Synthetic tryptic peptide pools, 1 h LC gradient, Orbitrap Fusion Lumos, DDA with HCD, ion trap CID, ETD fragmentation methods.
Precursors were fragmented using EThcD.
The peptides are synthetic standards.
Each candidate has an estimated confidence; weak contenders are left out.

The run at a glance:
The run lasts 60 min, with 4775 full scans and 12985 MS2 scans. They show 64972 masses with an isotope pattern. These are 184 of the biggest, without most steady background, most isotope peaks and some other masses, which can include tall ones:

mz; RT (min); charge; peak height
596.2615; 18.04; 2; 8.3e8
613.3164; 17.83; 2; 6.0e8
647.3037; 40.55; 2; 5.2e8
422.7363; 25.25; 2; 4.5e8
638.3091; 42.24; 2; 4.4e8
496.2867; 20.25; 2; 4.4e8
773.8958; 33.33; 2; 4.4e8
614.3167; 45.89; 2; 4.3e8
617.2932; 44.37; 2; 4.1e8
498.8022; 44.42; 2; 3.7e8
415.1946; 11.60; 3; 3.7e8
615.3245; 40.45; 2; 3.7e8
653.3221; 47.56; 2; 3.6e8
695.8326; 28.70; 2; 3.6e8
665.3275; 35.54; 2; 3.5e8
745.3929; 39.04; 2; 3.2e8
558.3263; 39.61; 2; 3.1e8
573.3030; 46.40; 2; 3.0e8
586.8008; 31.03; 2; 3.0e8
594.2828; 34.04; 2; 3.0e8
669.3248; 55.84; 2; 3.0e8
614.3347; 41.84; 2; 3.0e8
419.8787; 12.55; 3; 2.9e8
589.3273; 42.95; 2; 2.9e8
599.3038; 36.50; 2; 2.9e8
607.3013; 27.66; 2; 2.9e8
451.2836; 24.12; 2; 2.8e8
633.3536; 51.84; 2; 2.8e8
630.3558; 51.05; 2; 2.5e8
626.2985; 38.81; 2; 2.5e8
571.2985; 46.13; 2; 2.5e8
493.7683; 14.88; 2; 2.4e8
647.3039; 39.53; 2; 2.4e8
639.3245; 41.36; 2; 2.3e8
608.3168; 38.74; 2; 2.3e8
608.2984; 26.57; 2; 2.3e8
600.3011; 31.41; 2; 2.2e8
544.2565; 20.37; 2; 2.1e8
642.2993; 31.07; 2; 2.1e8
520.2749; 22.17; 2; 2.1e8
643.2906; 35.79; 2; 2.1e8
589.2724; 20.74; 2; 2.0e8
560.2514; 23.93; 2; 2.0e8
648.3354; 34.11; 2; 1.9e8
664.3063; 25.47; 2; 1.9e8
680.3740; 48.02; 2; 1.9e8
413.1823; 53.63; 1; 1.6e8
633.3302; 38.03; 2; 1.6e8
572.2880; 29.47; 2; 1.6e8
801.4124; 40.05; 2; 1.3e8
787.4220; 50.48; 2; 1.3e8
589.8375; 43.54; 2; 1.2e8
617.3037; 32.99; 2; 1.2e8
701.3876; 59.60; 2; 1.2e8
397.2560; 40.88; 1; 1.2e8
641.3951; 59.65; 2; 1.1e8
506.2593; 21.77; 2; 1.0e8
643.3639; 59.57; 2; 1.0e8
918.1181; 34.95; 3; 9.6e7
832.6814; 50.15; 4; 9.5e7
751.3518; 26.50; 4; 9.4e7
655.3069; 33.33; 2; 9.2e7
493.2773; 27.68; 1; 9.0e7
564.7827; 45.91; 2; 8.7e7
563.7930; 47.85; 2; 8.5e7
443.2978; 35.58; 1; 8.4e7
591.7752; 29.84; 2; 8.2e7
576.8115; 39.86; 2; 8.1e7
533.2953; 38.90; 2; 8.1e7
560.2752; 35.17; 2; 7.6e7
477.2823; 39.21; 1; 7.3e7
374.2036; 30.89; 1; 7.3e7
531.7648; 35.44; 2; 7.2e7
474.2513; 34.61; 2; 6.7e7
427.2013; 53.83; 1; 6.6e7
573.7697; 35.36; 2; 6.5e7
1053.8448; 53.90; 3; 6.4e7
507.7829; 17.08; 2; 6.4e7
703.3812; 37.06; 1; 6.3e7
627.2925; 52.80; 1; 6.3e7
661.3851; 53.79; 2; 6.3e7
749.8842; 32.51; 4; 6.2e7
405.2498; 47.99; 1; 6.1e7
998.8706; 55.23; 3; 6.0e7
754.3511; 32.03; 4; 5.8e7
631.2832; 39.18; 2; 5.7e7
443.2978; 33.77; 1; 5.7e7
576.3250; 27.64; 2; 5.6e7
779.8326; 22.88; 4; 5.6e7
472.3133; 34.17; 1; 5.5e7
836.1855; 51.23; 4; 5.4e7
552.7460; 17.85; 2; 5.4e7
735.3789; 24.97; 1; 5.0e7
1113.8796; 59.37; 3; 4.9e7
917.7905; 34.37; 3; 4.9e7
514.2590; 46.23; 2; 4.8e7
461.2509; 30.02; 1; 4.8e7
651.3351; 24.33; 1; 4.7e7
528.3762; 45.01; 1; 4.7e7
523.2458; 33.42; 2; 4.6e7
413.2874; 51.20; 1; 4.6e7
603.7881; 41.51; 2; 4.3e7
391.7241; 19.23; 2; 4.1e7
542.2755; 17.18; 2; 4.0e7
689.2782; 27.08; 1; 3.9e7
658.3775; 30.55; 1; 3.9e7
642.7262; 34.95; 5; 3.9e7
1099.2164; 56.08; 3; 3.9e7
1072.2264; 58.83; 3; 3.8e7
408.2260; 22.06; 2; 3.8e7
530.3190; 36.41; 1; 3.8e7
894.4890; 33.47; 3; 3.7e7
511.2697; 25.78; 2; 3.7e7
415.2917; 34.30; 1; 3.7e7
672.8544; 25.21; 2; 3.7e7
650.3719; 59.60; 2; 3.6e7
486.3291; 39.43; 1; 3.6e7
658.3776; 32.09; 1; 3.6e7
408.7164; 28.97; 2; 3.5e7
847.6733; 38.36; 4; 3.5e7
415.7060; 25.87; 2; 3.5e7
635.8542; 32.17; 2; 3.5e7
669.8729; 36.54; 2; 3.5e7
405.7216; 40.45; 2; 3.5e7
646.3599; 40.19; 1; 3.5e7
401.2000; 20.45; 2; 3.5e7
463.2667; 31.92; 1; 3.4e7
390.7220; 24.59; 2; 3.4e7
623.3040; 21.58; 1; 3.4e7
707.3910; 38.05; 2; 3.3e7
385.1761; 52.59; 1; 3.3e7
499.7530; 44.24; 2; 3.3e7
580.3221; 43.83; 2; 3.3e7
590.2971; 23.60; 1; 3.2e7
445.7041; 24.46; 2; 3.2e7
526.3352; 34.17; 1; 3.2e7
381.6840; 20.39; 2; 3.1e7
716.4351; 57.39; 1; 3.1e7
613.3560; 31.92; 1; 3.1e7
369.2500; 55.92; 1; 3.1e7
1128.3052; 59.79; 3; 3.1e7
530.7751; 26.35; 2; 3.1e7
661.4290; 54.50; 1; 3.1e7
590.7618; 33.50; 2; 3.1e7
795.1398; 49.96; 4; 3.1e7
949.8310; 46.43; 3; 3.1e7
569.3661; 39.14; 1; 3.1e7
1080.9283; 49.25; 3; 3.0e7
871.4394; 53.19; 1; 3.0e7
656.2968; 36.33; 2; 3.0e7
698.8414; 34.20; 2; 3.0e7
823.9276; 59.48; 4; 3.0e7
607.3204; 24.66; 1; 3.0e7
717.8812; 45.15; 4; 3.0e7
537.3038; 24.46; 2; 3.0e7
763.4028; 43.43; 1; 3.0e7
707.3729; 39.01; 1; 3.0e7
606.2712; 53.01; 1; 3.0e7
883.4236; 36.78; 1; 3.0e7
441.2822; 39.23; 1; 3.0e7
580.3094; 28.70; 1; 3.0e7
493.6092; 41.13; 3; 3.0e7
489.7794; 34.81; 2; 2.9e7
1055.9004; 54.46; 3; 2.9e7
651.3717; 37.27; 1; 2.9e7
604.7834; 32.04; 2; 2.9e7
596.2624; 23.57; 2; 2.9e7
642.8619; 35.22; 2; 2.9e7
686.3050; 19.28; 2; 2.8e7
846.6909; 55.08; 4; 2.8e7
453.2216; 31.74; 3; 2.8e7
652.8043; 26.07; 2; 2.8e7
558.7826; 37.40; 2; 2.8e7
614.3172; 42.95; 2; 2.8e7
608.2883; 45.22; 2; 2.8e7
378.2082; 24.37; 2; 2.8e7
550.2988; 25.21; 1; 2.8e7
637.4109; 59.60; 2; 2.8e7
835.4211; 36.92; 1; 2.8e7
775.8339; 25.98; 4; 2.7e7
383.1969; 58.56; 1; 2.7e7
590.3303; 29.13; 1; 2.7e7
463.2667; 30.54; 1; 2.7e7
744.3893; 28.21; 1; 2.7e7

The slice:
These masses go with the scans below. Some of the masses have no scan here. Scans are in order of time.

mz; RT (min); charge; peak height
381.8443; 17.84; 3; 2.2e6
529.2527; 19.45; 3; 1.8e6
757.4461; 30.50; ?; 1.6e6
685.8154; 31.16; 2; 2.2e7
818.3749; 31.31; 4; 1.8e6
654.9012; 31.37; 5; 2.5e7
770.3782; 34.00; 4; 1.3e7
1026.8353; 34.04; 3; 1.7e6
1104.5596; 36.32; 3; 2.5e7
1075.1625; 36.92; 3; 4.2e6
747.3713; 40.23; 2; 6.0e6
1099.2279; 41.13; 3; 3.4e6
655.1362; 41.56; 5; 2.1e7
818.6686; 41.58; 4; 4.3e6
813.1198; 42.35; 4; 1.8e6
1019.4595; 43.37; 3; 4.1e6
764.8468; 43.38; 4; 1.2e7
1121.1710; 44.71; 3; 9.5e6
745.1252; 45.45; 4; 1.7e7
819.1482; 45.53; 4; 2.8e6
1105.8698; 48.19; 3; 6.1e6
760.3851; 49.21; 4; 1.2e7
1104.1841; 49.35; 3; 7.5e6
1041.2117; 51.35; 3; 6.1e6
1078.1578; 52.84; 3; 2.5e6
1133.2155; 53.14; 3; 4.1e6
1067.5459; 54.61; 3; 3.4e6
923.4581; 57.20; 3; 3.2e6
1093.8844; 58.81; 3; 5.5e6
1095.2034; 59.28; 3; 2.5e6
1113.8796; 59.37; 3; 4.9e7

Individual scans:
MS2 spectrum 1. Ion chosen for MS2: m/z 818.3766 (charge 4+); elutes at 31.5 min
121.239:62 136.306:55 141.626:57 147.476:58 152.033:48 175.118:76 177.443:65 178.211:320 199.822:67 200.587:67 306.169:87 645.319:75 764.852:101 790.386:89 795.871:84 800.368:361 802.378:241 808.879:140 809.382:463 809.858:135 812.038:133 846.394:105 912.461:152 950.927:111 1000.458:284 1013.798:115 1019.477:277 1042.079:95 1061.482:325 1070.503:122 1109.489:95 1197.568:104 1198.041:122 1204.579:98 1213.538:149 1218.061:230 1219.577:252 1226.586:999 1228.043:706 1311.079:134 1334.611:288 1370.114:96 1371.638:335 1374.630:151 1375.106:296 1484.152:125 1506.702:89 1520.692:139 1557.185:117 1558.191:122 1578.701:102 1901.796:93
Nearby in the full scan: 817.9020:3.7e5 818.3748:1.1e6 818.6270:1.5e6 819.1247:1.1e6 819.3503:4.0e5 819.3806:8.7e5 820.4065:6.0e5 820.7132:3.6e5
Assignments: 175.118 [y1]; 306.169 [z2]; 800.368 [z15^2+]; 950.927 [z18^2+]; 1371.638 [c12]; 1000.458 [c18^2+]; 1109.489 [c20^2+]; 1213.538 [c22^2+]; 1557.185 [c29^2+]
Suggested sequence: SEHYAAPQLHGYGPM(ox)NVNM(ox)AAHHGAGAFFR
Match probability: 90%

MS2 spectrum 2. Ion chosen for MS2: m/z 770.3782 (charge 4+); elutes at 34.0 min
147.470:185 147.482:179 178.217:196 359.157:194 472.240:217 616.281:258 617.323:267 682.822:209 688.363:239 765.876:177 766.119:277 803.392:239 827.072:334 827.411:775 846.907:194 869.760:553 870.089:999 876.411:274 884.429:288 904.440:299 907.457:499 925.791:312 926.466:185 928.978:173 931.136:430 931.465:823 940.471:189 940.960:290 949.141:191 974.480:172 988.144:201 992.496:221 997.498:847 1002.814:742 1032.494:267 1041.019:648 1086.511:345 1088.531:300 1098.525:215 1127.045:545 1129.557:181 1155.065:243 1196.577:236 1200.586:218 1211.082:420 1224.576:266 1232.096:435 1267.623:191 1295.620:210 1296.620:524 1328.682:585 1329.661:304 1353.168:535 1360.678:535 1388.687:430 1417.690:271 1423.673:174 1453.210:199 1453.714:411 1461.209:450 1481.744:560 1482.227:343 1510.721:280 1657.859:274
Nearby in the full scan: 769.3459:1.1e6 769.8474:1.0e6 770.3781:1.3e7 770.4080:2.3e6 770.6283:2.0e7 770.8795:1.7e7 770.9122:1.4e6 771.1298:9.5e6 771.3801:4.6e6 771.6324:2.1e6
Assignments: 884.429 [y16^2+]; 803.392 [y22^3+]; 827.072 [y23^3+]; 869.760 [y24^3+]; 1360.678 [y25^2+]; 907.457 [y25^3+]; 931.136 [y26^3+]; 876.411 [z16^2+]; 940.471 [z17^2+]; 1088.531 [z20^2+]; 1196.577 [z22^2+]; 1232.096 [z23^2+]; 925.791 [z26^3+]; 359.157 [b4]; 472.240 [b5]; 1086.511 [b11]; 617.323 [c6]; 688.363 [c7]; 904.440 [c9]; 1032.494 [c10]; 1200.586 [c12]; 1328.682 [c13]; 1657.859 [c16]; 928.978 [c18^2+]; 997.498 [c19^2+]; 1041.019 [c20^2+]; 1098.525 [c21^2+]; 1127.045 [c22^2+]; 1211.082 [c24^2+]; 1267.623 [c25^2+]; 1417.690 [c27^2+]; 1461.209 [c28^2+]; 974.480 [c28^3+]; 1295.620 [y24-NH3^2+]; 1224.576 [z11+H]; 1423.673 [b14-NH3]; 765.876 [precursor-H2O^4+]; 766.119 [precursor-NH3^4+]; 827.411 [y23^3+ M+1]; 870.089 [y24^3+ M+1]; 931.465 [y26^3+ M+1]
Suggested sequence: TGEALQAESQAPKELSQAHSDGAPLWNSR
Match probability: 99%

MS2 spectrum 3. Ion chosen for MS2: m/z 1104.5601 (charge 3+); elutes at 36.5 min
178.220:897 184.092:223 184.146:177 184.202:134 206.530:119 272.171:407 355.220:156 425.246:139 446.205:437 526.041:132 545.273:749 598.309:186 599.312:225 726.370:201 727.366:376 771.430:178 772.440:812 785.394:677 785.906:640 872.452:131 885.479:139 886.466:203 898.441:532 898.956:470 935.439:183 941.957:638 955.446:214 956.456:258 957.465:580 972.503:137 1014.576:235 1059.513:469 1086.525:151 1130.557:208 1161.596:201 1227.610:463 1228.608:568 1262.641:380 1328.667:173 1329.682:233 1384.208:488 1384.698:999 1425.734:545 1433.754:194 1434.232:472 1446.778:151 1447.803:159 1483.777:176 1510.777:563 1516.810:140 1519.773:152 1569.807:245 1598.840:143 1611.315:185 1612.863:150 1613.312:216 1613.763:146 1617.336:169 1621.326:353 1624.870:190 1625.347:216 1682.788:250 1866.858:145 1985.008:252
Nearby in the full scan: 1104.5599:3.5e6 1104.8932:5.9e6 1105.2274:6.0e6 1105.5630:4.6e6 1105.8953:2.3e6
Assignments: 272.171 [y2]; 1059.513 [y9]; 1130.557 [y10]; 1569.807 [y14]; 785.394 [y14^2+]; 898.441 [y16^2+]; 941.957 [y17^2+]; 1384.208 [y25^2+]; 1433.754 [y26^2+]; 355.220 [z3]; 598.309 [z5]; 726.370 [z6]; 956.456 [z8]; 1227.610 [z11]; 1328.667 [z12]; 1682.788 [z15]; 1425.734 [z26^2+]; 1510.777 [z28^2+]; 446.205 [b4]; 545.273 [b5]; 1516.810 [b14]; 772.440 [c7]; 886.466 [c8]; 1014.576 [c9]; 1161.596 [c10]; 1262.641 [c11]; 1446.778 [c13]; 1985.008 [c18]; 955.446 [y8-NH3]; 599.312 [z5+H]; 957.465 [z8+H]; 1228.608 [b11-NH3]; 771.430 [c7-H]; 1384.698 [y25^2+ M+1]
Suggested sequence: M(ox)QAVVPLNKM(ox)TAISPEPQTLASTEQNEVPR
Match probability: 99%

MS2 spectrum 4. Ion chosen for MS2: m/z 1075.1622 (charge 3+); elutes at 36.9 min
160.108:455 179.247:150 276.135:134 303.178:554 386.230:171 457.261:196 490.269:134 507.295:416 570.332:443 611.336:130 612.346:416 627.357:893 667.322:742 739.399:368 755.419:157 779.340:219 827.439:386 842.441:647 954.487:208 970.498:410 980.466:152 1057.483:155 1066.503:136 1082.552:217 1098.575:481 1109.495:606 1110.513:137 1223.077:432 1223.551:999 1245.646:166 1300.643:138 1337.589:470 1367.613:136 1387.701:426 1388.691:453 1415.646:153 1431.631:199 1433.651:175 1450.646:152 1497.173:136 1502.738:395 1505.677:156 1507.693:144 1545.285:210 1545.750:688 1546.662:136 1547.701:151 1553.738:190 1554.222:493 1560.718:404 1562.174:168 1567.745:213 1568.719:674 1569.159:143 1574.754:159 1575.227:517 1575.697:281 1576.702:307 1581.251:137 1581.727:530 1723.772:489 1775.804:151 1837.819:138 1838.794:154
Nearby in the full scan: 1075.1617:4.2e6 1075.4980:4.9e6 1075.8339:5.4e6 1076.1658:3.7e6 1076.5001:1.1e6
Assignments: 303.178 [y2]; 570.332 [y5]; 627.357 [y6]; 755.419 [y7]; 842.441 [y8]; 970.498 [y9]; 1098.575 [y10]; 1245.646 [y11]; 1066.503 [y20^2+]; 1223.077 [y23^2+]; 1367.613 [y25^2+]; 1431.631 [y26^2+]; 386.230 [z3]; 457.261 [z4]; 611.336 [z6]; 739.399 [z7]; 954.487 [z9]; 1082.552 [z10]; 1300.643 [z12]; 1387.701 [z13]; 1497.173 [z27^2+]; 490.269 [b4]; 779.340 [b6]; 1433.651 [b12]; 507.295 [c4]; 667.322 [c5]; 980.466 [c8]; 1109.495 [c9]; 1223.551 [c10]; 1337.589 [c11]; 1450.646 [c12]; 1507.693 [c13]; 1723.772 [c15]; 1837.819 [c16]; 612.346 [z6+H]; 827.439 [z8+H]; 1388.691 [z13+H]; 1502.738 [z14+H]; 1415.646 [b12-H2O]; 276.135 [internal-FQ]
Suggested sequence: TIFQC(cam)EPSENNLGSENSAFQQSQGPAVQR
Match probability: 99%

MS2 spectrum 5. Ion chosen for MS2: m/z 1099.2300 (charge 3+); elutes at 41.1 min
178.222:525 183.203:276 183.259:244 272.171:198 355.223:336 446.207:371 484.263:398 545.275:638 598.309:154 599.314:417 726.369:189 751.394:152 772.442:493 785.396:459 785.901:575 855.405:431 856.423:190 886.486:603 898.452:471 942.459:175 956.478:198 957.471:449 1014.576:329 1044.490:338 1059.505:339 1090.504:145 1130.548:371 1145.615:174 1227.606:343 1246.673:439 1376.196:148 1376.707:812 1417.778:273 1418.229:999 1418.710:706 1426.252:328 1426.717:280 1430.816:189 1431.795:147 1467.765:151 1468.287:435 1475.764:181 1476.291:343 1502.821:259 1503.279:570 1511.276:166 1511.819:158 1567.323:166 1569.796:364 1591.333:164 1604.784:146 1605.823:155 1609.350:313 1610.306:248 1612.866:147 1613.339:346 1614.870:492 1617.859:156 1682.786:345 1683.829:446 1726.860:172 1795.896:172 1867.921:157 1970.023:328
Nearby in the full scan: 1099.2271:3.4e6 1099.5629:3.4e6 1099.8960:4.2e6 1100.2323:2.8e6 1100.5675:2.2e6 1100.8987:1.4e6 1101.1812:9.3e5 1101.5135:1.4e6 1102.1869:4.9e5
Compared with scan 3, the neutral mass is about 15.99 Da lighter. The peaks in common include scan 3's y14, y14^2+, y16^2+, z3, z5, z6, z11 and z15. Shifted by that mass, divided by the ion's charge: that scan's c10 to 1145.615, c11 to 1246.673, y25^2+ to 1376.196.
Assignments: 272.171 [y2]; 1059.505 [y9]; 1130.548 [y10]; 1569.796 [y14]; 785.396 [y14^2+]; 1795.896 [y16]; 898.452 [y16^2+]; 1376.196 [y25^2+]; 355.223 [z3]; 484.263 [z4]; 598.309 [z5]; 726.369 [z6]; 855.405 [z7]; 1227.606 [z11]; 1682.786 [z15]; 446.207 [b4]; 545.275 [b5]; 1726.860 [b16]; 772.442 [c7]; 886.486 [c8]; 1014.576 [c9]; 1145.615 [c10]; 1246.673 [c11]; 1614.870 [c15]; 599.314 [z5+H]; 1044.490 [z9+H]; 785.901 [y14^2+ M+1]
Suggested sequence: M(ox)QAVVPLNKMTAISPEPQTLASTEQNEVPR
Match probability: 99%

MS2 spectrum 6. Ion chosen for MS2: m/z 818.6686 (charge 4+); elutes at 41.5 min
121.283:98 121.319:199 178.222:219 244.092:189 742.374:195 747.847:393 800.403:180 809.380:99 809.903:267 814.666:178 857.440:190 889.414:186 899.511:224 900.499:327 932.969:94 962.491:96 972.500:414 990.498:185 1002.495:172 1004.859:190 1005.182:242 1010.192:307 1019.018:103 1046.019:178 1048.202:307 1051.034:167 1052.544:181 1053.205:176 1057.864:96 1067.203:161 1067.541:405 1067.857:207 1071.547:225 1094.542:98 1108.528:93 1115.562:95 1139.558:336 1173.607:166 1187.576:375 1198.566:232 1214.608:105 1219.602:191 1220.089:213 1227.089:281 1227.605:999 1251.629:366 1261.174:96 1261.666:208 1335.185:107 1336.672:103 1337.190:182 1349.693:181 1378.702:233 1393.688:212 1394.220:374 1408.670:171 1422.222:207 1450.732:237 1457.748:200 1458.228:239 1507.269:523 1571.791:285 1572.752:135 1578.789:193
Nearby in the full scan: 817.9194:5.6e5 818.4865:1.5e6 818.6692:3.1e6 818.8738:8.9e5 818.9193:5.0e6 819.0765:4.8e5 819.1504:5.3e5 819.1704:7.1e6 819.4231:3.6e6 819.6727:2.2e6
Assignments: 857.440 [y15^2+]; 1019.018 [y18^2+]; 1458.228 [y26^2+]; 972.500 [y26^3+]; 1010.192 [y27^3+]; 1578.789 [y28^2+]; 899.511 [z8]; 962.491 [z17^2+]; 1067.541 [z19^2+]; 1261.174 [z22^2+]; 1004.859 [z27^3+]; 244.092 [b2]; 889.414 [c8]; 1002.495 [c9]; 1139.558 [c10]; 1349.693 [c12]; 1051.034 [c18^2+]; 1094.542 [c19^2+]; 1187.576 [c21^2+]; 1251.629 [c22^2+]; 1336.672 [c24^2+]; 1393.688 [c25^2+]; 1457.748 [c26^2+]; 1507.269 [c27^2+]; 1005.182 [c27^3+]; 1571.791 [c28^2+]; 1048.202 [c28^3+]; 1173.607 [z11+H]; 1261.666 [z22^2+ M+1]
Suggested sequence: DQLGSSFHLHLPEPHIFQSEGKIGNQVEK
Match probability: 99%

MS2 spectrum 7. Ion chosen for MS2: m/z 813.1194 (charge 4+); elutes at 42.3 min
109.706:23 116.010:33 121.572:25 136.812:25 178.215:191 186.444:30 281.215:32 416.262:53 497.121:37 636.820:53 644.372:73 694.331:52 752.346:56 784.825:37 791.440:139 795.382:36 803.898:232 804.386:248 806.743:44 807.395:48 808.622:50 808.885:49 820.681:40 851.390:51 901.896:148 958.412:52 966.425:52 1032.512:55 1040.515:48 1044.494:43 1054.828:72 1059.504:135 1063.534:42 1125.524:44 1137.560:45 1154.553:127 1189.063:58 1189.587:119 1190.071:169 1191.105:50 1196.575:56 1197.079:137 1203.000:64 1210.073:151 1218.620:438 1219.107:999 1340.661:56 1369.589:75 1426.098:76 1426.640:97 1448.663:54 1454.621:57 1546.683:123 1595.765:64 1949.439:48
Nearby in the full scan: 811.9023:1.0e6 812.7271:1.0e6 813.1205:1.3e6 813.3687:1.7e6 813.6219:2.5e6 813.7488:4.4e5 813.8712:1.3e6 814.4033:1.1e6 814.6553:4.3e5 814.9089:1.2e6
Assignments: 416.262 [y4]; 644.372 [y6]; 791.440 [y7]; 1448.663 [z13]; 636.820 [c10^2+]; 694.331 [c11^2+]; 901.896 [c16^2+]; 966.425 [c17^2+]; 1203.000 [c21^2+]; 1369.589 [c24^2+]; 1426.098 [c25^2+]; 1454.621 [c26^2+]; 1546.683 [c28^2+]; 1189.587 [y11-NH3]; 752.346 [y14-H2O^2+]; 808.622 [precursor-H2O^4+]
Suggested sequence: EDIRDNVIHYDDEGGGEEDTQAFDIGALR
Match probability: 90%

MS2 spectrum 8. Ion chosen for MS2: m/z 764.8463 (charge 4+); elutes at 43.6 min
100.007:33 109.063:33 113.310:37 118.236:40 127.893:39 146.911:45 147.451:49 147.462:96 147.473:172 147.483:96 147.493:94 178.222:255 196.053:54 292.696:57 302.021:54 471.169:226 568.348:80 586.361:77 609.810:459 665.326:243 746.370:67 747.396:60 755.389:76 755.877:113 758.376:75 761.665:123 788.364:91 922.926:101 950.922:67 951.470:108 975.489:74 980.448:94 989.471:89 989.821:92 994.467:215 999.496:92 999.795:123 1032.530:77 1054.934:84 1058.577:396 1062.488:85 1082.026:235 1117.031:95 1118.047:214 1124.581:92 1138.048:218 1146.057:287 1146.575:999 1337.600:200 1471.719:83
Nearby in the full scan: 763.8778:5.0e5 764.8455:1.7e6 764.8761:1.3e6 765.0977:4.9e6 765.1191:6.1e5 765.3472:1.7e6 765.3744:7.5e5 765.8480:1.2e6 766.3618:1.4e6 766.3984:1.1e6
Assignments: 788.364 [y13^2+]; 922.926 [y16^2+]; 980.448 [y17^2+]; 761.665 [y19^3+]; 951.470 [c8]; 1054.934 [c18^2+]; 1337.600 [c23^2+]
Suggested sequence: EVVELGFC(cam)YDPDGGTWHEFPSPHQPR
Match probability: 90%

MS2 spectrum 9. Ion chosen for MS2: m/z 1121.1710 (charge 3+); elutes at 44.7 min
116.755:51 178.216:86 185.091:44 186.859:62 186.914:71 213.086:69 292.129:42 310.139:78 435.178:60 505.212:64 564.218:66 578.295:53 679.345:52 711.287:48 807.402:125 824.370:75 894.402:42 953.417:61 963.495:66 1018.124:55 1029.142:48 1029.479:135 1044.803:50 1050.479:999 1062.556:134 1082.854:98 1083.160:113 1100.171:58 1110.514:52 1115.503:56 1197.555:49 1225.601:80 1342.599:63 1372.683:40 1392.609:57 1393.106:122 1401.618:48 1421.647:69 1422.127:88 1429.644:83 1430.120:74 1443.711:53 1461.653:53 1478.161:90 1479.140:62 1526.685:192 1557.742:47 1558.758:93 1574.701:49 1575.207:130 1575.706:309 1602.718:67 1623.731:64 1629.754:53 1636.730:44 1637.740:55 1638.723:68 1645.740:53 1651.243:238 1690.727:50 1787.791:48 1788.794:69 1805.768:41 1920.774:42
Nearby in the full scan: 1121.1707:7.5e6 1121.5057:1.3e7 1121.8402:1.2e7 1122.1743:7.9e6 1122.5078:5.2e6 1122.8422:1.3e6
Assignments: 1429.644 [y24^2+]; 1478.161 [y25^2+]; 1526.685 [y26^2+]; 1018.124 [y26^3+]; 1575.207 [y27^2+]; 1050.479 [y27^3+]; 1623.731 [y28^2+]; 435.178 [z3]; 564.218 [z4]; 711.287 [z5]; 824.370 [z6]; 953.417 [z7]; 1574.701 [z12]; 1342.599 [z22^2+]; 1393.106 [z23^2+]; 1421.647 [z24^2+]; 213.086 [b2]; 310.139 [b3]; 578.295 [c6]; 679.345 [c7]; 807.402 [c8]; 963.495 [c10]; 1062.556 [c11]; 1225.601 [c12]; 1372.683 [c13]; 1443.711 [c14]; 1558.758 [c15]; 1788.794 [c17]; 1602.718 [c28^2+]; 1392.609 [y23-NH3^2+]; 1197.555 [z9+H]; 1575.706 [z12+H]; 1690.727 [z13+H]; 1805.768 [z14+H]; 292.129 [b3-H2O]; 1638.723 [b16-H2O]; 1557.742 [c15-H]; 1787.791 [c17-H]; 185.091 [a2]; 1115.503 [precursor-NH3^3+]
Suggested sequence: DPPPPGTQGVVYFADDDNTYSRELFEEM(ox)R
Match probability: 99%

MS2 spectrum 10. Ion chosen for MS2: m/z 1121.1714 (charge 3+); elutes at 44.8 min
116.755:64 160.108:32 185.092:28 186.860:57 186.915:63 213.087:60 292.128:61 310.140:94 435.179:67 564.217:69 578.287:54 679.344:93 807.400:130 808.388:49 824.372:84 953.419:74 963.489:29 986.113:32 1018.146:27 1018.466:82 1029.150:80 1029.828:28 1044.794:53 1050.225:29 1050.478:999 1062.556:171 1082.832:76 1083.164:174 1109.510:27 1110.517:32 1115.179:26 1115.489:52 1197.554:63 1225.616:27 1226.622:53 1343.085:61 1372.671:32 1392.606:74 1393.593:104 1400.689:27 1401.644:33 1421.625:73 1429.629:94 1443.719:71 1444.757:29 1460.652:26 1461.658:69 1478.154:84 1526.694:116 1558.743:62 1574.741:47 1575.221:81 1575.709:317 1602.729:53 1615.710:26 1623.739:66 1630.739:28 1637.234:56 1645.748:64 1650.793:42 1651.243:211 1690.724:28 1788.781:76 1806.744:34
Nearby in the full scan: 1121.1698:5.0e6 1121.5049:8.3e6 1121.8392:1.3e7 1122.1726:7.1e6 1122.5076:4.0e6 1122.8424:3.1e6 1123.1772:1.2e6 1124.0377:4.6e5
The same precursor as scan 9 and at about the same time. Shared peaks include scan 9's y27^2+, y27^3+, y28^2+, z3, z4, z6, z7 and z24^2+.
Assignments: 1429.629 [y24^2+]; 1478.154 [y25^2+]; 1526.694 [y26^2+]; 1575.221 [y27^2+]; 1050.478 [y27^3+]; 1623.739 [y28^2+]; 1082.832 [y28^3+]; 435.179 [z3]; 564.217 [z4]; 824.372 [z6]; 953.419 [z7]; 1109.510 [z8]; 1460.652 [z11]; 1421.625 [z24^2+]; 1615.710 [z28^2+]; 213.087 [b2]; 310.140 [b3]; 578.287 [c6]; 679.344 [c7]; 807.400 [c8]; 963.489 [c10]; 1062.556 [c11]; 1225.616 [c12]; 1372.671 [c13]; 1443.719 [c14]; 1558.743 [c15]; 1788.781 [c17]; 1602.729 [c28^2+]; 1392.606 [y23-NH3^2+]; 1110.517 [z8+H]; 1197.554 [z9+H]; 1461.658 [z11+H]; 1575.709 [z12+H]; 1690.724 [z13+H]; 292.128 [b3-H2O]; 185.092 [a2]; 1115.179 [precursor-H2O^3+]; 1115.489 [precursor-NH3^3+]; 1083.164 [y28^3+ M+1]
Suggested sequence: DPPPPGTQGVVYFADDDNTYSRELFEEM(ox)R
Match probability: 99%

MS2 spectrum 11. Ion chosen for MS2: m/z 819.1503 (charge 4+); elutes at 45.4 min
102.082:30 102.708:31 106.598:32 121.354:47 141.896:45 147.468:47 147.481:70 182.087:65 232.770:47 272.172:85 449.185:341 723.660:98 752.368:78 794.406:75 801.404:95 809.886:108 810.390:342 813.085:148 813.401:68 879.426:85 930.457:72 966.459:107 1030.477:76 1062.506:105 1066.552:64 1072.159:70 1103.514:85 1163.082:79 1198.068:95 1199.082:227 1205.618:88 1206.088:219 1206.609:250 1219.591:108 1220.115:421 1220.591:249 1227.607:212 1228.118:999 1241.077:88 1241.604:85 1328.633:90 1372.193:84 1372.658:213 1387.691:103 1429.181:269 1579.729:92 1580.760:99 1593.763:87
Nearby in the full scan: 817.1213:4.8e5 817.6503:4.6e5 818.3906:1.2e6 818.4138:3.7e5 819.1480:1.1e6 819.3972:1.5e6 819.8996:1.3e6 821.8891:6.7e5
Assignments: 272.172 [y2]; 879.426 [y8]; 1163.082 [y20^2+]; 1220.591 [y21^2+]; 1580.760 [y29^2+]; 1241.077 [z22^2+]; 723.660 [b20^3+]; 1198.068 [b22^2+]; 794.406 [c8]; 966.459 [c10]; 1103.514 [c11]; 1206.609 [c22^2+]
Suggested sequence: ISDVAGPHGDHSC(cam)SLQHLEQIIGSVSNYPR
Match probability: 90%

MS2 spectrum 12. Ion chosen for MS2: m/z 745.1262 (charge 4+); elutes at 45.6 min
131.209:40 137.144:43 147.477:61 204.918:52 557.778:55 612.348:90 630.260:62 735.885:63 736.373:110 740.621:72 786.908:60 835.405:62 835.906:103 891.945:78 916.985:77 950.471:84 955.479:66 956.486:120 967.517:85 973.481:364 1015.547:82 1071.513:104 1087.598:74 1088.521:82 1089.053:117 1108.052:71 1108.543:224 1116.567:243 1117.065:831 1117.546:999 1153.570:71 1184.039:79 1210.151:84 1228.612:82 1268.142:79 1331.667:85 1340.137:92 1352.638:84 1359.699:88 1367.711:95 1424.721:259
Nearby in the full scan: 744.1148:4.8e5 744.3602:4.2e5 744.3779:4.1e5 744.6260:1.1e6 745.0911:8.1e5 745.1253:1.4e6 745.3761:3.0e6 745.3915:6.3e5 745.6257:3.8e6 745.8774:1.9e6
Assignments: 835.405 [y15^2+]; 891.945 [y16^2+]; 956.486 [y17^2+]; 1071.513 [y19^2+]; 955.479 [y26^3+]; 612.348 [c6]; 916.985 [c17^2+]; 967.517 [c18^2+]; 1089.053 [c20^2+]; 1153.570 [c21^2+]; 1331.667 [c24^2+]; 1424.721 [c26^2+]; 740.621 [precursor-H2O^4+]; 835.906 [y15^2+ M+1]
Suggested sequence: LGLSHSQLTEELVASLHTENELDQADK
Match probability: 90%

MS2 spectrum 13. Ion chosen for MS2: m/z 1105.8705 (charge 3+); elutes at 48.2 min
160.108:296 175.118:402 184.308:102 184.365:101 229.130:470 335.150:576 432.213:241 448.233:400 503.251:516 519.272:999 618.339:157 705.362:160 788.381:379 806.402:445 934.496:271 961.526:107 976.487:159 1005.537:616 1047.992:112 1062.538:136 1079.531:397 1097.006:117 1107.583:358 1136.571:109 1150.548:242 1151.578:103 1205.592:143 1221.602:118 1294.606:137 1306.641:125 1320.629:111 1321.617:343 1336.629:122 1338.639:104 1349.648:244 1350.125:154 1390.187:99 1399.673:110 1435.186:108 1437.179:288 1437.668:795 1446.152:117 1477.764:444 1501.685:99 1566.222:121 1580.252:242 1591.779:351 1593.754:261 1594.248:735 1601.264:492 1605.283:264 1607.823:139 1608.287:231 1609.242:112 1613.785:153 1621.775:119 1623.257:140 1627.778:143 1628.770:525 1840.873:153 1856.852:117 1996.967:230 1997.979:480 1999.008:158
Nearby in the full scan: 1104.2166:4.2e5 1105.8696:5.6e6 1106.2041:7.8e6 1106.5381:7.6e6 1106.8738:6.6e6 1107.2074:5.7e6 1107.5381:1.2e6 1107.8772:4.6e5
Assignments: 175.118 [y1]; 335.150 [y2]; 448.233 [y3]; 519.272 [y4]; 618.339 [y5]; 1079.531 [y9]; 1150.548 [y10]; 1221.602 [y11]; 1336.629 [y12]; 1627.778 [y14]; 1566.222 [y27^2+]; 432.213 [z3]; 503.251 [z4]; 976.487 [z8]; 1205.592 [z11]; 1320.629 [z12]; 1306.641 [z23^2+]; 1437.179 [z25^2+]; 1501.685 [z26^2+]; 1593.754 [z28^2+]; 788.381 [b14^2+]; 1047.992 [b18^2+]; 1349.648 [b24^2+]; 705.362 [c6]; 806.402 [c7]; 934.496 [c8]; 1005.537 [c9]; 1477.764 [c13]; 1996.967 [c17]; 1321.617 [z12+H]; 1390.187 [b25-H2O^2+]; 1591.779 [c14-H]; 1437.668 [z25^2+ M+1]; 1594.248 [z28^2+ M+1]; 1997.979 [c17 M+1]
Suggested sequence: LALENM(ox)TKATELEDIYQDAASNM(ox)LVAIC(cam)R
Match probability: 99%

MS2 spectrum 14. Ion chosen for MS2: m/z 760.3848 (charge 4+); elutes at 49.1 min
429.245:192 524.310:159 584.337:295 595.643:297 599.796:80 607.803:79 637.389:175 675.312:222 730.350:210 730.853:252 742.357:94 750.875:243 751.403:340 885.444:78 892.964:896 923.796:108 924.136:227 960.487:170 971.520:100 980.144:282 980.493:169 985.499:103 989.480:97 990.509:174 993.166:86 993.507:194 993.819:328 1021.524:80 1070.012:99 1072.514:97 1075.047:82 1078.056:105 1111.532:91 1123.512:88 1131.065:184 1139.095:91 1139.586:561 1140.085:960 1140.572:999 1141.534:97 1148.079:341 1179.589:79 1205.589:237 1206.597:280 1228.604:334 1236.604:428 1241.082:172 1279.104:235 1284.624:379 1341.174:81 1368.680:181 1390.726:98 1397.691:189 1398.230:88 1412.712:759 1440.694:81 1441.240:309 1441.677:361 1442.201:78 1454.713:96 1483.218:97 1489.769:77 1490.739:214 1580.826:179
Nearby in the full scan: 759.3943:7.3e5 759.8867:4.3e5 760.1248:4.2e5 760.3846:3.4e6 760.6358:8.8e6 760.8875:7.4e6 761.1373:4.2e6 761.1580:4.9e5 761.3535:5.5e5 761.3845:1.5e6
Assignments: 607.803 [y10^2+]; 892.964 [y15^2+]; 595.643 [y15^3+]; 1021.524 [y18^2+]; 1236.604 [y21^2+]; 923.796 [y24^3+]; 599.796 [z10^2+]; 730.350 [z12^2+]; 1078.056 [z19^2+]; 1228.604 [z21^2+]; 1279.104 [z22^2+]; 1412.712 [z25^2+]; 1141.534 [b11]; 584.337 [c6]; 885.444 [c8]; 1368.680 [c13]; 1580.826 [c15]; 1070.012 [c19^2+]; 1148.079 [c20^2+]; 1205.589 [c21^2+]; 1241.082 [c22^2+]; 1284.624 [c23^2+]; 1341.174 [c24^2+]; 1397.691 [c25^2+]; 1441.240 [c26^2+]; 1123.512 [b11-H2O]; 1131.065 [b20-NH3^2+]; 730.853 [z12^2+ M+1]; 924.136 [y24^3+ M+1]
Suggested sequence: TPAPVTDWEGSLPLVFNHC(cam)RDASLISR
Match probability: 99%

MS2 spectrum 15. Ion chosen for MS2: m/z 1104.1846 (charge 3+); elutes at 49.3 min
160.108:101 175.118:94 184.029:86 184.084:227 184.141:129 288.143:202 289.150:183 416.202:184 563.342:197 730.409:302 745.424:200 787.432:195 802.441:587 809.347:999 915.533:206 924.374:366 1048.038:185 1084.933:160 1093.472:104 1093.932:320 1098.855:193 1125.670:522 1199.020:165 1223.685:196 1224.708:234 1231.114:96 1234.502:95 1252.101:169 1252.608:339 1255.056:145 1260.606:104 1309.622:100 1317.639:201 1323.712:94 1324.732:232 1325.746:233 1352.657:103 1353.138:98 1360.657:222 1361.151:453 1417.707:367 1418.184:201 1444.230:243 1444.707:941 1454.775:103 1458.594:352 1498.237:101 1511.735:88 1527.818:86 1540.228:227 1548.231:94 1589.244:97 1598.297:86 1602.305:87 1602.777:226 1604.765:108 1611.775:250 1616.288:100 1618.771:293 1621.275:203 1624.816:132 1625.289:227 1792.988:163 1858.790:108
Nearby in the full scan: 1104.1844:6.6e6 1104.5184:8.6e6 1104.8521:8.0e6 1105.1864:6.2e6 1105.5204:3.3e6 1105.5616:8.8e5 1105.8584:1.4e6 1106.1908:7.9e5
Assignments: 175.118 [y1]; 745.424 [y6]; 802.441 [y7]; 915.533 [y8]; 1125.670 [y10]; 563.342 [y10^2+]; 1360.657 [y24^2+]; 288.143 [z2]; 416.202 [z3]; 1223.685 [z11]; 1324.732 [z12]; 1252.101 [z22^2+]; 1352.657 [z24^2+]; 1255.056 [b22^2+]; 809.347 [c7]; 924.374 [c8]; 1234.502 [c10]; 1458.594 [c12]; 1858.790 [c16]; 1323.712 [y12-NH3]; 289.150 [z2+H]; 730.409 [z6+H]; 787.432 [z7+H]; 1325.746 [z12+H]; 1084.933 [b19-NH3^2+]; 1252.608 [z22^2+ M+1]; 1361.151 [y24^2+ M+1]
Suggested sequence: SETC(cam)ISNDFYSHM(ox)PVGETNPLIGSLLQER
Match probability: 99%

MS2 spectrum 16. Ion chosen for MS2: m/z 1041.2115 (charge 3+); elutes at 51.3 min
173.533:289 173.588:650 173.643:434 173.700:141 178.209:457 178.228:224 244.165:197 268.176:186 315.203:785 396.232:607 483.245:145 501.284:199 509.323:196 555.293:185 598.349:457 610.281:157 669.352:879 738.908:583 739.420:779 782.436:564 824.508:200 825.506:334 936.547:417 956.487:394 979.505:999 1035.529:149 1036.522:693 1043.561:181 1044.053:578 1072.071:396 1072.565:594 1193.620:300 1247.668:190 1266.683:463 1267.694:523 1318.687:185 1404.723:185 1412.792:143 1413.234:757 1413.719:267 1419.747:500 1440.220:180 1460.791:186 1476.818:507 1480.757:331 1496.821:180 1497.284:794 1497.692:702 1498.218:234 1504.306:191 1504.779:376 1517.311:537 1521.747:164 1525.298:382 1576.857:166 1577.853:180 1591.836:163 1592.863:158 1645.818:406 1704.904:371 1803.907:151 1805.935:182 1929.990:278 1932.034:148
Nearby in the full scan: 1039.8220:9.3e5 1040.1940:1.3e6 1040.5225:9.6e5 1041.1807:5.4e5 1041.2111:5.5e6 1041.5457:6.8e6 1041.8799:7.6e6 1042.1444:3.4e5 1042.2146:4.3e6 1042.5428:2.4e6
Assignments: 244.165 [y2]; 315.203 [y3]; 501.284 [y4]; 824.508 [y7]; 1266.683 [y11]; 1476.818 [y13]; 738.908 [y13^2+]; 1591.836 [y14]; 1043.561 [y19^2+]; 1072.071 [y20^2+]; 598.349 [z5]; 936.547 [z8]; 1460.791 [z13]; 1035.529 [z19^2+]; 979.505 [b8]; 1036.522 [b9]; 1645.818 [b15]; 268.176 [c2]; 396.232 [c3]; 509.323 [c4]; 669.352 [c5]; 782.436 [c6]; 1247.668 [c11]; 1318.687 [c12]; 1419.747 [c13]; 1929.990 [c18]; 1803.907 [y16-NH3]; 1704.904 [z15+H]; 610.281 [internal-PPATQD]; 1072.565 [y20^2+ M+1]; 1267.694 [y11 M+1]
Suggested sequence: HLQLC(cam)LDVGPPATQDPLGEQQPILWAPK
Match probability: 99%

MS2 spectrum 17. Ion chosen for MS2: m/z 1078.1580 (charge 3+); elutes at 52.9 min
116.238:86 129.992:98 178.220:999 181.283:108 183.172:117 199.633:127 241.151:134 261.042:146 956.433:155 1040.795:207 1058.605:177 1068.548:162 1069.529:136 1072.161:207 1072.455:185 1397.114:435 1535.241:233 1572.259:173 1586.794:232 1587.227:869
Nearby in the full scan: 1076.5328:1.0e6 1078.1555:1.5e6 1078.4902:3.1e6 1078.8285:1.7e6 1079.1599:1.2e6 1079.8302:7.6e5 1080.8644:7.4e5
Assignments: 1397.114 [y25^2+]; 956.433 [z9]; 1058.605 [c10]; 1072.455 [z10+H]; 1072.161 [precursor-H2O^3+]
Suggested sequence: LPASAPLFMLDLYHAM(ox)AGDDDEDGAPAEQR
Match probability: 55%
Runners-up: another sequence or form 45%

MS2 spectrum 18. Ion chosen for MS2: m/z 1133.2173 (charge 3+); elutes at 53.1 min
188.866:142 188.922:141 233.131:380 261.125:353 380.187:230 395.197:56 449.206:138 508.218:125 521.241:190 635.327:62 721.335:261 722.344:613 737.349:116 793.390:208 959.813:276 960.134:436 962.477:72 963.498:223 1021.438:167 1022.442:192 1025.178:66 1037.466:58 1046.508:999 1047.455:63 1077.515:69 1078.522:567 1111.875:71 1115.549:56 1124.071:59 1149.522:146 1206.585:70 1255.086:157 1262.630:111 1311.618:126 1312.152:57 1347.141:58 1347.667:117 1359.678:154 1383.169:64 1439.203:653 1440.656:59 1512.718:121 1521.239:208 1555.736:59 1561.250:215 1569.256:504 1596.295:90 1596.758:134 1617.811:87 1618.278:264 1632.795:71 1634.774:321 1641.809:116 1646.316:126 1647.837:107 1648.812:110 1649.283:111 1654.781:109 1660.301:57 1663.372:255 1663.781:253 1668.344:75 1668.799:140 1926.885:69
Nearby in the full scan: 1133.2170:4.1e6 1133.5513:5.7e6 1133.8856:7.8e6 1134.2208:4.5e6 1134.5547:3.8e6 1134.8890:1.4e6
Assignments: 395.197 [y3]; 737.349 [y6]; 1037.466 [y9]; 1255.086 [y21^2+]; 1311.618 [y22^2+]; 1347.141 [y23^2+]; 1439.203 [y25^2+]; 1569.256 [y27^2+]; 1046.508 [y27^3+]; 508.218 [z4]; 721.335 [z6]; 1021.438 [z9]; 1149.522 [z10]; 1359.678 [z12]; 1512.718 [z26^2+]; 1617.811 [z28^2+]; 261.125 [b2]; 521.241 [b4]; 635.327 [c5]; 722.344 [c6]; 793.390 [c7]; 963.498 [c9]; 1078.522 [c10]; 1206.585 [c11]; 1555.736 [c13]; 1926.885 [c16]; 1561.250 [c27^2+]; 1634.774 [c28^2+]; 380.187 [z3+H]; 1022.442 [z9+H]; 1077.515 [c10-H]; 233.131 [a2]; 1111.875 [precursor-CH4SO^3+]
Suggested sequence: M(ox)LPYPSALGDQYWEEILLPKNGENVETM(ox)K
Match probability: 99%

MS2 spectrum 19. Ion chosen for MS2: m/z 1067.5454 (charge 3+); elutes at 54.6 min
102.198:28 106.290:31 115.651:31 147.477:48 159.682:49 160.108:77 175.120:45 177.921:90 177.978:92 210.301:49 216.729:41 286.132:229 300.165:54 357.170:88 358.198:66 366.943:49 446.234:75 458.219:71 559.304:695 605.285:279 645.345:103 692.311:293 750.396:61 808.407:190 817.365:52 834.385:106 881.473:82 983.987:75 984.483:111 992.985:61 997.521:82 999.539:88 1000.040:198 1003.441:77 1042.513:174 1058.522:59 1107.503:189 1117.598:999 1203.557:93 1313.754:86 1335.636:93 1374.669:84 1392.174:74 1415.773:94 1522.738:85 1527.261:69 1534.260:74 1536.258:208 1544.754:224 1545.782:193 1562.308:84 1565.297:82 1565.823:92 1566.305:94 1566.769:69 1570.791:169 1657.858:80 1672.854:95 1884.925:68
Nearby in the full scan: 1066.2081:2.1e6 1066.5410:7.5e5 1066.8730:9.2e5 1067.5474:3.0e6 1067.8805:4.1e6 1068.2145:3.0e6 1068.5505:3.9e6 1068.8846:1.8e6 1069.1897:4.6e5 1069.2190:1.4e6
Assignments: 175.120 [y1]; 1117.598 [y10]; 559.304 [y10^2+]; 999.539 [y19^2+]; 358.198 [z3]; 645.345 [z6]; 808.407 [z7]; 1313.754 [z12]; 1657.858 [z15]; 1527.261 [z29^2+]; 817.365 [b8]; 1003.441 [b9]; 1203.557 [b11]; 992.985 [b19^2+]; 1042.513 [b20^2+]; 286.132 [c2]; 357.170 [c3]; 458.219 [c4]; 605.285 [c5]; 692.311 [c6]; 834.385 [c8]; 1107.503 [c10]; 1374.669 [c13]; 1544.754 [c15]; 1672.854 [c16]; 446.234 [z4+H]; 983.987 [b19-H2O^2+]; 984.483 [b19-NH3^2+]; 1000.040 [y19^2+ M+1]
Suggested sequence: MHATFSAAWSLPGLGQDTLVPPVYTVSQAR
Match probability: 99%

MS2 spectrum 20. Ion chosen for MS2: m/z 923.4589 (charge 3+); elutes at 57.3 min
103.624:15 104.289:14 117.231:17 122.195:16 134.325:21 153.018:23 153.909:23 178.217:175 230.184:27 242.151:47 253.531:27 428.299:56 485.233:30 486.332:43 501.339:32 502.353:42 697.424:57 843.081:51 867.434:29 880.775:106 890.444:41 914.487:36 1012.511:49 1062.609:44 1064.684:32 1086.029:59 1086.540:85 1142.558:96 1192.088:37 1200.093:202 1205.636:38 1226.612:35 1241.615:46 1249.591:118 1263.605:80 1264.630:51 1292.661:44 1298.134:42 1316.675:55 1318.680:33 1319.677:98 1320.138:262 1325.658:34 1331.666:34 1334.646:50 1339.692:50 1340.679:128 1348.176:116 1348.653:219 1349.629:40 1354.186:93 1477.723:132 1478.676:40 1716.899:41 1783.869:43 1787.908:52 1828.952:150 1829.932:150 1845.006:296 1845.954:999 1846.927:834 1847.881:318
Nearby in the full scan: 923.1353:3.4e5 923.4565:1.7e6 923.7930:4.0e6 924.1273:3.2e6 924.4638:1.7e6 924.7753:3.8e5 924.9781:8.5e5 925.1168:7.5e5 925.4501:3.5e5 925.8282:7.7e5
Assignments: 501.339 [y5]; 1012.511 [y20^2+]; 1086.029 [y21^2+]; 1142.558 [y22^2+]; 1200.093 [y23^2+]; 843.081 [y24^3+]; 880.775 [y25^3+]; 428.299 [z4]; 1205.636 [z13]; 1292.661 [z14]; 1192.088 [z23^2+]; 1348.176 [z26^2+]; 242.151 [b3]; 485.233 [b5]; 1249.591 [c11]; 1477.723 [c13]; 1263.605 [c25^2+]; 1320.138 [c26^2+]; 486.332 [z5+H]; 697.424 [z8+H]; 1086.540 [y21^2+ M+1]
Suggested sequence: GALQDLM(ox)NMLELDSSGHLDGPGGAILK
Match probability: 85%
Runners-up: GALQDLMNM(ox)LELDSSGHLDGPGGAILK 15%

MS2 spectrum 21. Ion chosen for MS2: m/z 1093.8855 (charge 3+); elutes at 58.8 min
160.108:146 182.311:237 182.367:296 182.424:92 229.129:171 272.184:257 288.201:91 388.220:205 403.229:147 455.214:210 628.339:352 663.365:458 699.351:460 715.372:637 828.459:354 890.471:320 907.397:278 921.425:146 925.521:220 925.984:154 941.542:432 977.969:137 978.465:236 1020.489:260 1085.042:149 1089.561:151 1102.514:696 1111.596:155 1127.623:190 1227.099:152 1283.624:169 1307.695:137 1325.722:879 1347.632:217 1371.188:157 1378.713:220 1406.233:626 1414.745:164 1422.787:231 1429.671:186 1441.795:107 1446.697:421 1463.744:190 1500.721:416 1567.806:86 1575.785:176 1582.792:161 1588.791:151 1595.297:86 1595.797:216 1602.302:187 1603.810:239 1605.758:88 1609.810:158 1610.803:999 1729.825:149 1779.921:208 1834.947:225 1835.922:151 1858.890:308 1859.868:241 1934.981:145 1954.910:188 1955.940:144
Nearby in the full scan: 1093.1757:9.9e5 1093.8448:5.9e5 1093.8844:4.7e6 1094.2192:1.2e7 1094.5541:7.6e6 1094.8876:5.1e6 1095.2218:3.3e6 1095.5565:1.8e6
Assignments: 288.201 [y2]; 403.229 [y3]; 628.339 [y5]; 715.372 [y6]; 828.459 [y7]; 941.542 [y8]; 1127.623 [y9]; 1325.722 [y11]; 663.365 [y11^2+]; 1779.921 [y15]; 890.471 [y15^2+]; 925.984 [y16^2+]; 1089.561 [y19^2+]; 1378.713 [y24^2+]; 272.184 [z2]; 699.351 [z6]; 925.521 [z8]; 1111.596 [z9]; 1422.787 [z12]; 1834.947 [z16]; 1406.233 [z25^2+]; 1463.744 [z26^2+]; 1588.791 [z28^2+]; 1102.514 [b10]; 1429.671 [b13]; 1500.721 [b14]; 921.425 [b17^2+]; 1954.910 [b18]; 977.969 [b18^2+]; 907.397 [c8]; 1020.489 [c9]; 1347.632 [c12]; 1446.697 [c13]; 1729.825 [c16]; 1858.890 [c17]; 1307.695 [y11-H2O]; 388.220 [z3+H]; 455.214 [internal-PDEL]; 978.465 [b18^2+ M+1]
Suggested sequence: SSYDAQTHLVPMVAPDELPTWILSPQDLR
Match probability: 99%

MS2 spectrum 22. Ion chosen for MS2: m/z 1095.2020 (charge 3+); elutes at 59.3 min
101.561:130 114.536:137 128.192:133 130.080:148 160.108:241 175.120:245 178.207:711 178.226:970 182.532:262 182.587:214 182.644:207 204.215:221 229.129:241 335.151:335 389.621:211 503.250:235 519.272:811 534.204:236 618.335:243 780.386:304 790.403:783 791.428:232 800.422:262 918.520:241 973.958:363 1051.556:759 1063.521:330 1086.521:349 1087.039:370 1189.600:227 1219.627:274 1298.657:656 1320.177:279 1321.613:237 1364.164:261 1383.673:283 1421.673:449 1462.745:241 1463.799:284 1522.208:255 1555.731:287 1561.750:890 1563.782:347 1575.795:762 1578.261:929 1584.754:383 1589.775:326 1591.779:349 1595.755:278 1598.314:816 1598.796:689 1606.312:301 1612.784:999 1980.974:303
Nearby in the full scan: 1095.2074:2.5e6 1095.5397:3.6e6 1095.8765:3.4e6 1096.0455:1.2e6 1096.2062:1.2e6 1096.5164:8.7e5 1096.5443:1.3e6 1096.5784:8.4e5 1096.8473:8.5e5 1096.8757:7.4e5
Compared with scan 13, this peptide measures about 32.01 Da lighter. Recurring here: that scan's y1, y2, y4, y5 and z4.
Assignments: 175.120 [y1]; 335.151 [y2]; 519.272 [y4]; 618.335 [y5]; 1063.521 [y9]; 503.250 [z4]; 1189.600 [z11]; 1595.755 [z14]; 1364.164 [z24^2+]; 780.386 [b14^2+]; 790.403 [c7]; 918.520 [c8]; 1219.627 [c11]; 1980.974 [c17]; 1563.782 [c28^2+]; 1298.657 [b12-NH3]; 973.958 [b17-NH3^2+]; 1575.795 [c14-H]
Suggested sequence: LALENMTKATELEDIYQDAASNMLVAIC(cam)R
Match probability: 90%

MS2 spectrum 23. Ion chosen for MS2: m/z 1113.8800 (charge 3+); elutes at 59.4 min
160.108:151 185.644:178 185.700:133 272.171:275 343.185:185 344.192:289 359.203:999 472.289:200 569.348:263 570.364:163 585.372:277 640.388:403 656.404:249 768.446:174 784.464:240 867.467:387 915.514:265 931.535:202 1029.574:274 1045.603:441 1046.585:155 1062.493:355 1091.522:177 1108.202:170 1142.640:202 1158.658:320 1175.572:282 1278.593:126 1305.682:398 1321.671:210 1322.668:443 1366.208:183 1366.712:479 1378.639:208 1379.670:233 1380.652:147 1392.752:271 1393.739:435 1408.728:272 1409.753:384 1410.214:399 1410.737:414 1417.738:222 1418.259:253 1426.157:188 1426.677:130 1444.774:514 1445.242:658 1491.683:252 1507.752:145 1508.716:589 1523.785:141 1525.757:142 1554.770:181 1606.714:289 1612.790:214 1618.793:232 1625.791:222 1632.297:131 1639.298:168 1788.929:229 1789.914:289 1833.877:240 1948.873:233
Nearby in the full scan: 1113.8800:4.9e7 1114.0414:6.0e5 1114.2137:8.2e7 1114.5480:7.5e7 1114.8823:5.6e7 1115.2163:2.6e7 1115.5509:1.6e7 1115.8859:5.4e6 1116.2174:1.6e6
Assignments: 272.171 [y2]; 359.203 [y3]; 472.289 [y4]; 585.372 [y5]; 656.404 [y6]; 784.464 [y7]; 931.535 [y8]; 1158.658 [y10]; 1523.785 [y13]; 867.467 [y15^2+]; 1417.738 [y25^2+]; 343.185 [z3]; 569.348 [z5]; 640.388 [z6]; 768.446 [z7]; 915.514 [z8]; 1029.574 [z9]; 1142.640 [z10]; 1305.682 [z11]; 1392.752 [z12]; 1507.752 [z13]; 1366.208 [z24^2+]; 1409.753 [z25^2+]; 1618.793 [z28^2+]; 1491.683 [b13]; 1606.714 [b14]; 1278.593 [b22^2+]; 1062.493 [c9]; 1175.572 [c10]; 1379.670 [c12]; 1508.716 [c13]; 1833.877 [c16]; 1948.873 [c17]; 1408.728 [y25-H2O^2+]; 344.192 [z3+H]; 570.364 [z5+H]; 1393.739 [z12+H]; 1426.157 [b25-NH3^2+]; 1108.202 [precursor-NH3^3+]; 1366.712 [z24^2+ M+1]
Suggested sequence: SEEC(cam)SQKPVLFGEDPLDSYLNFQALISPR
Match probability: 99%

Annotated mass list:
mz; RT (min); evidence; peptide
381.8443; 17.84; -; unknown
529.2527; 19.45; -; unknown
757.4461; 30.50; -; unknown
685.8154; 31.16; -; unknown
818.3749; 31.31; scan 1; SEHYAAPQLHGYGPM(ox)NVNM(ox)AAHHGAGAFFR
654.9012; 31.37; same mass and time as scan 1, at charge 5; SEHYAAPQLHGYGPM(ox)NVNM(ox)AAHHGAGAFFR
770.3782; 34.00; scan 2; TGEALQAESQAPKELSQAHSDGAPLWNSR
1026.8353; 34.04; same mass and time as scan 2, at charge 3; TGEALQAESQAPKELSQAHSDGAPLWNSR
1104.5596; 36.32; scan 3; M(ox)QAVVPLNKM(ox)TAISPEPQTLASTEQNEVPR
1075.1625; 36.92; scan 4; TIFQC(cam)EPSENNLGSENSAFQQSQGPAVQR
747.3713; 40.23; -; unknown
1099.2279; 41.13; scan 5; M(ox)QAVVPLNKMTAISPEPQTLASTEQNEVPR
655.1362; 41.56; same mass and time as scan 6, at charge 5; DQLGSSFHLHLPEPHIFQSEGKIGNQVEK
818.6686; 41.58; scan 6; DQLGSSFHLHLPEPHIFQSEGKIGNQVEK
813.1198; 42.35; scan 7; EDIRDNVIHYDDEGGGEEDTQAFDIGALR
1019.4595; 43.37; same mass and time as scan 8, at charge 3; EVVELGFC(cam)YDPDGGTWHEFPSPHQPR
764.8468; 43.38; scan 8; EVVELGFC(cam)YDPDGGTWHEFPSPHQPR
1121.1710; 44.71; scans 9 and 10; DPPPPGTQGVVYFADDDNTYSRELFEEM(ox)R
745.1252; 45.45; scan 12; LGLSHSQLTEELVASLHTENELDQADK
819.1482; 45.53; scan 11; ISDVAGPHGDHSC(cam)SLQHLEQIIGSVSNYPR
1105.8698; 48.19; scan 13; LALENM(ox)TKATELEDIYQDAASNM(ox)LVAIC(cam)R
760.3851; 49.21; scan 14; TPAPVTDWEGSLPLVFNHC(cam)RDASLISR
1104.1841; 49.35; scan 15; SETC(cam)ISNDFYSHM(ox)PVGETNPLIGSLLQER
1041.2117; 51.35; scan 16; HLQLC(cam)LDVGPPATQDPLGEQQPILWAPK
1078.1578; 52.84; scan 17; LPASAPLFMLDLYHAM(ox)AGDDDEDGAPAEQR (uncertain)
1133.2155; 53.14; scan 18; M(ox)LPYPSALGDQYWEEILLPKNGENVETM(ox)K
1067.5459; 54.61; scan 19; MHATFSAAWSLPGLGQDTLVPPVYTVSQAR
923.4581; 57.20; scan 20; GALQDLM(ox)NMLELDSSGHLDGPGGAILK (site uncertain)
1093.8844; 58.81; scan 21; SSYDAQTHLVPMVAPDELPTWILSPQDLR
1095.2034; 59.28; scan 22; LALENMTKATELEDIYQDAASNMLVAIC(cam)R
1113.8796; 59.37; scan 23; SEEC(cam)SQKPVLFGEDPLDSYLNFQALISPR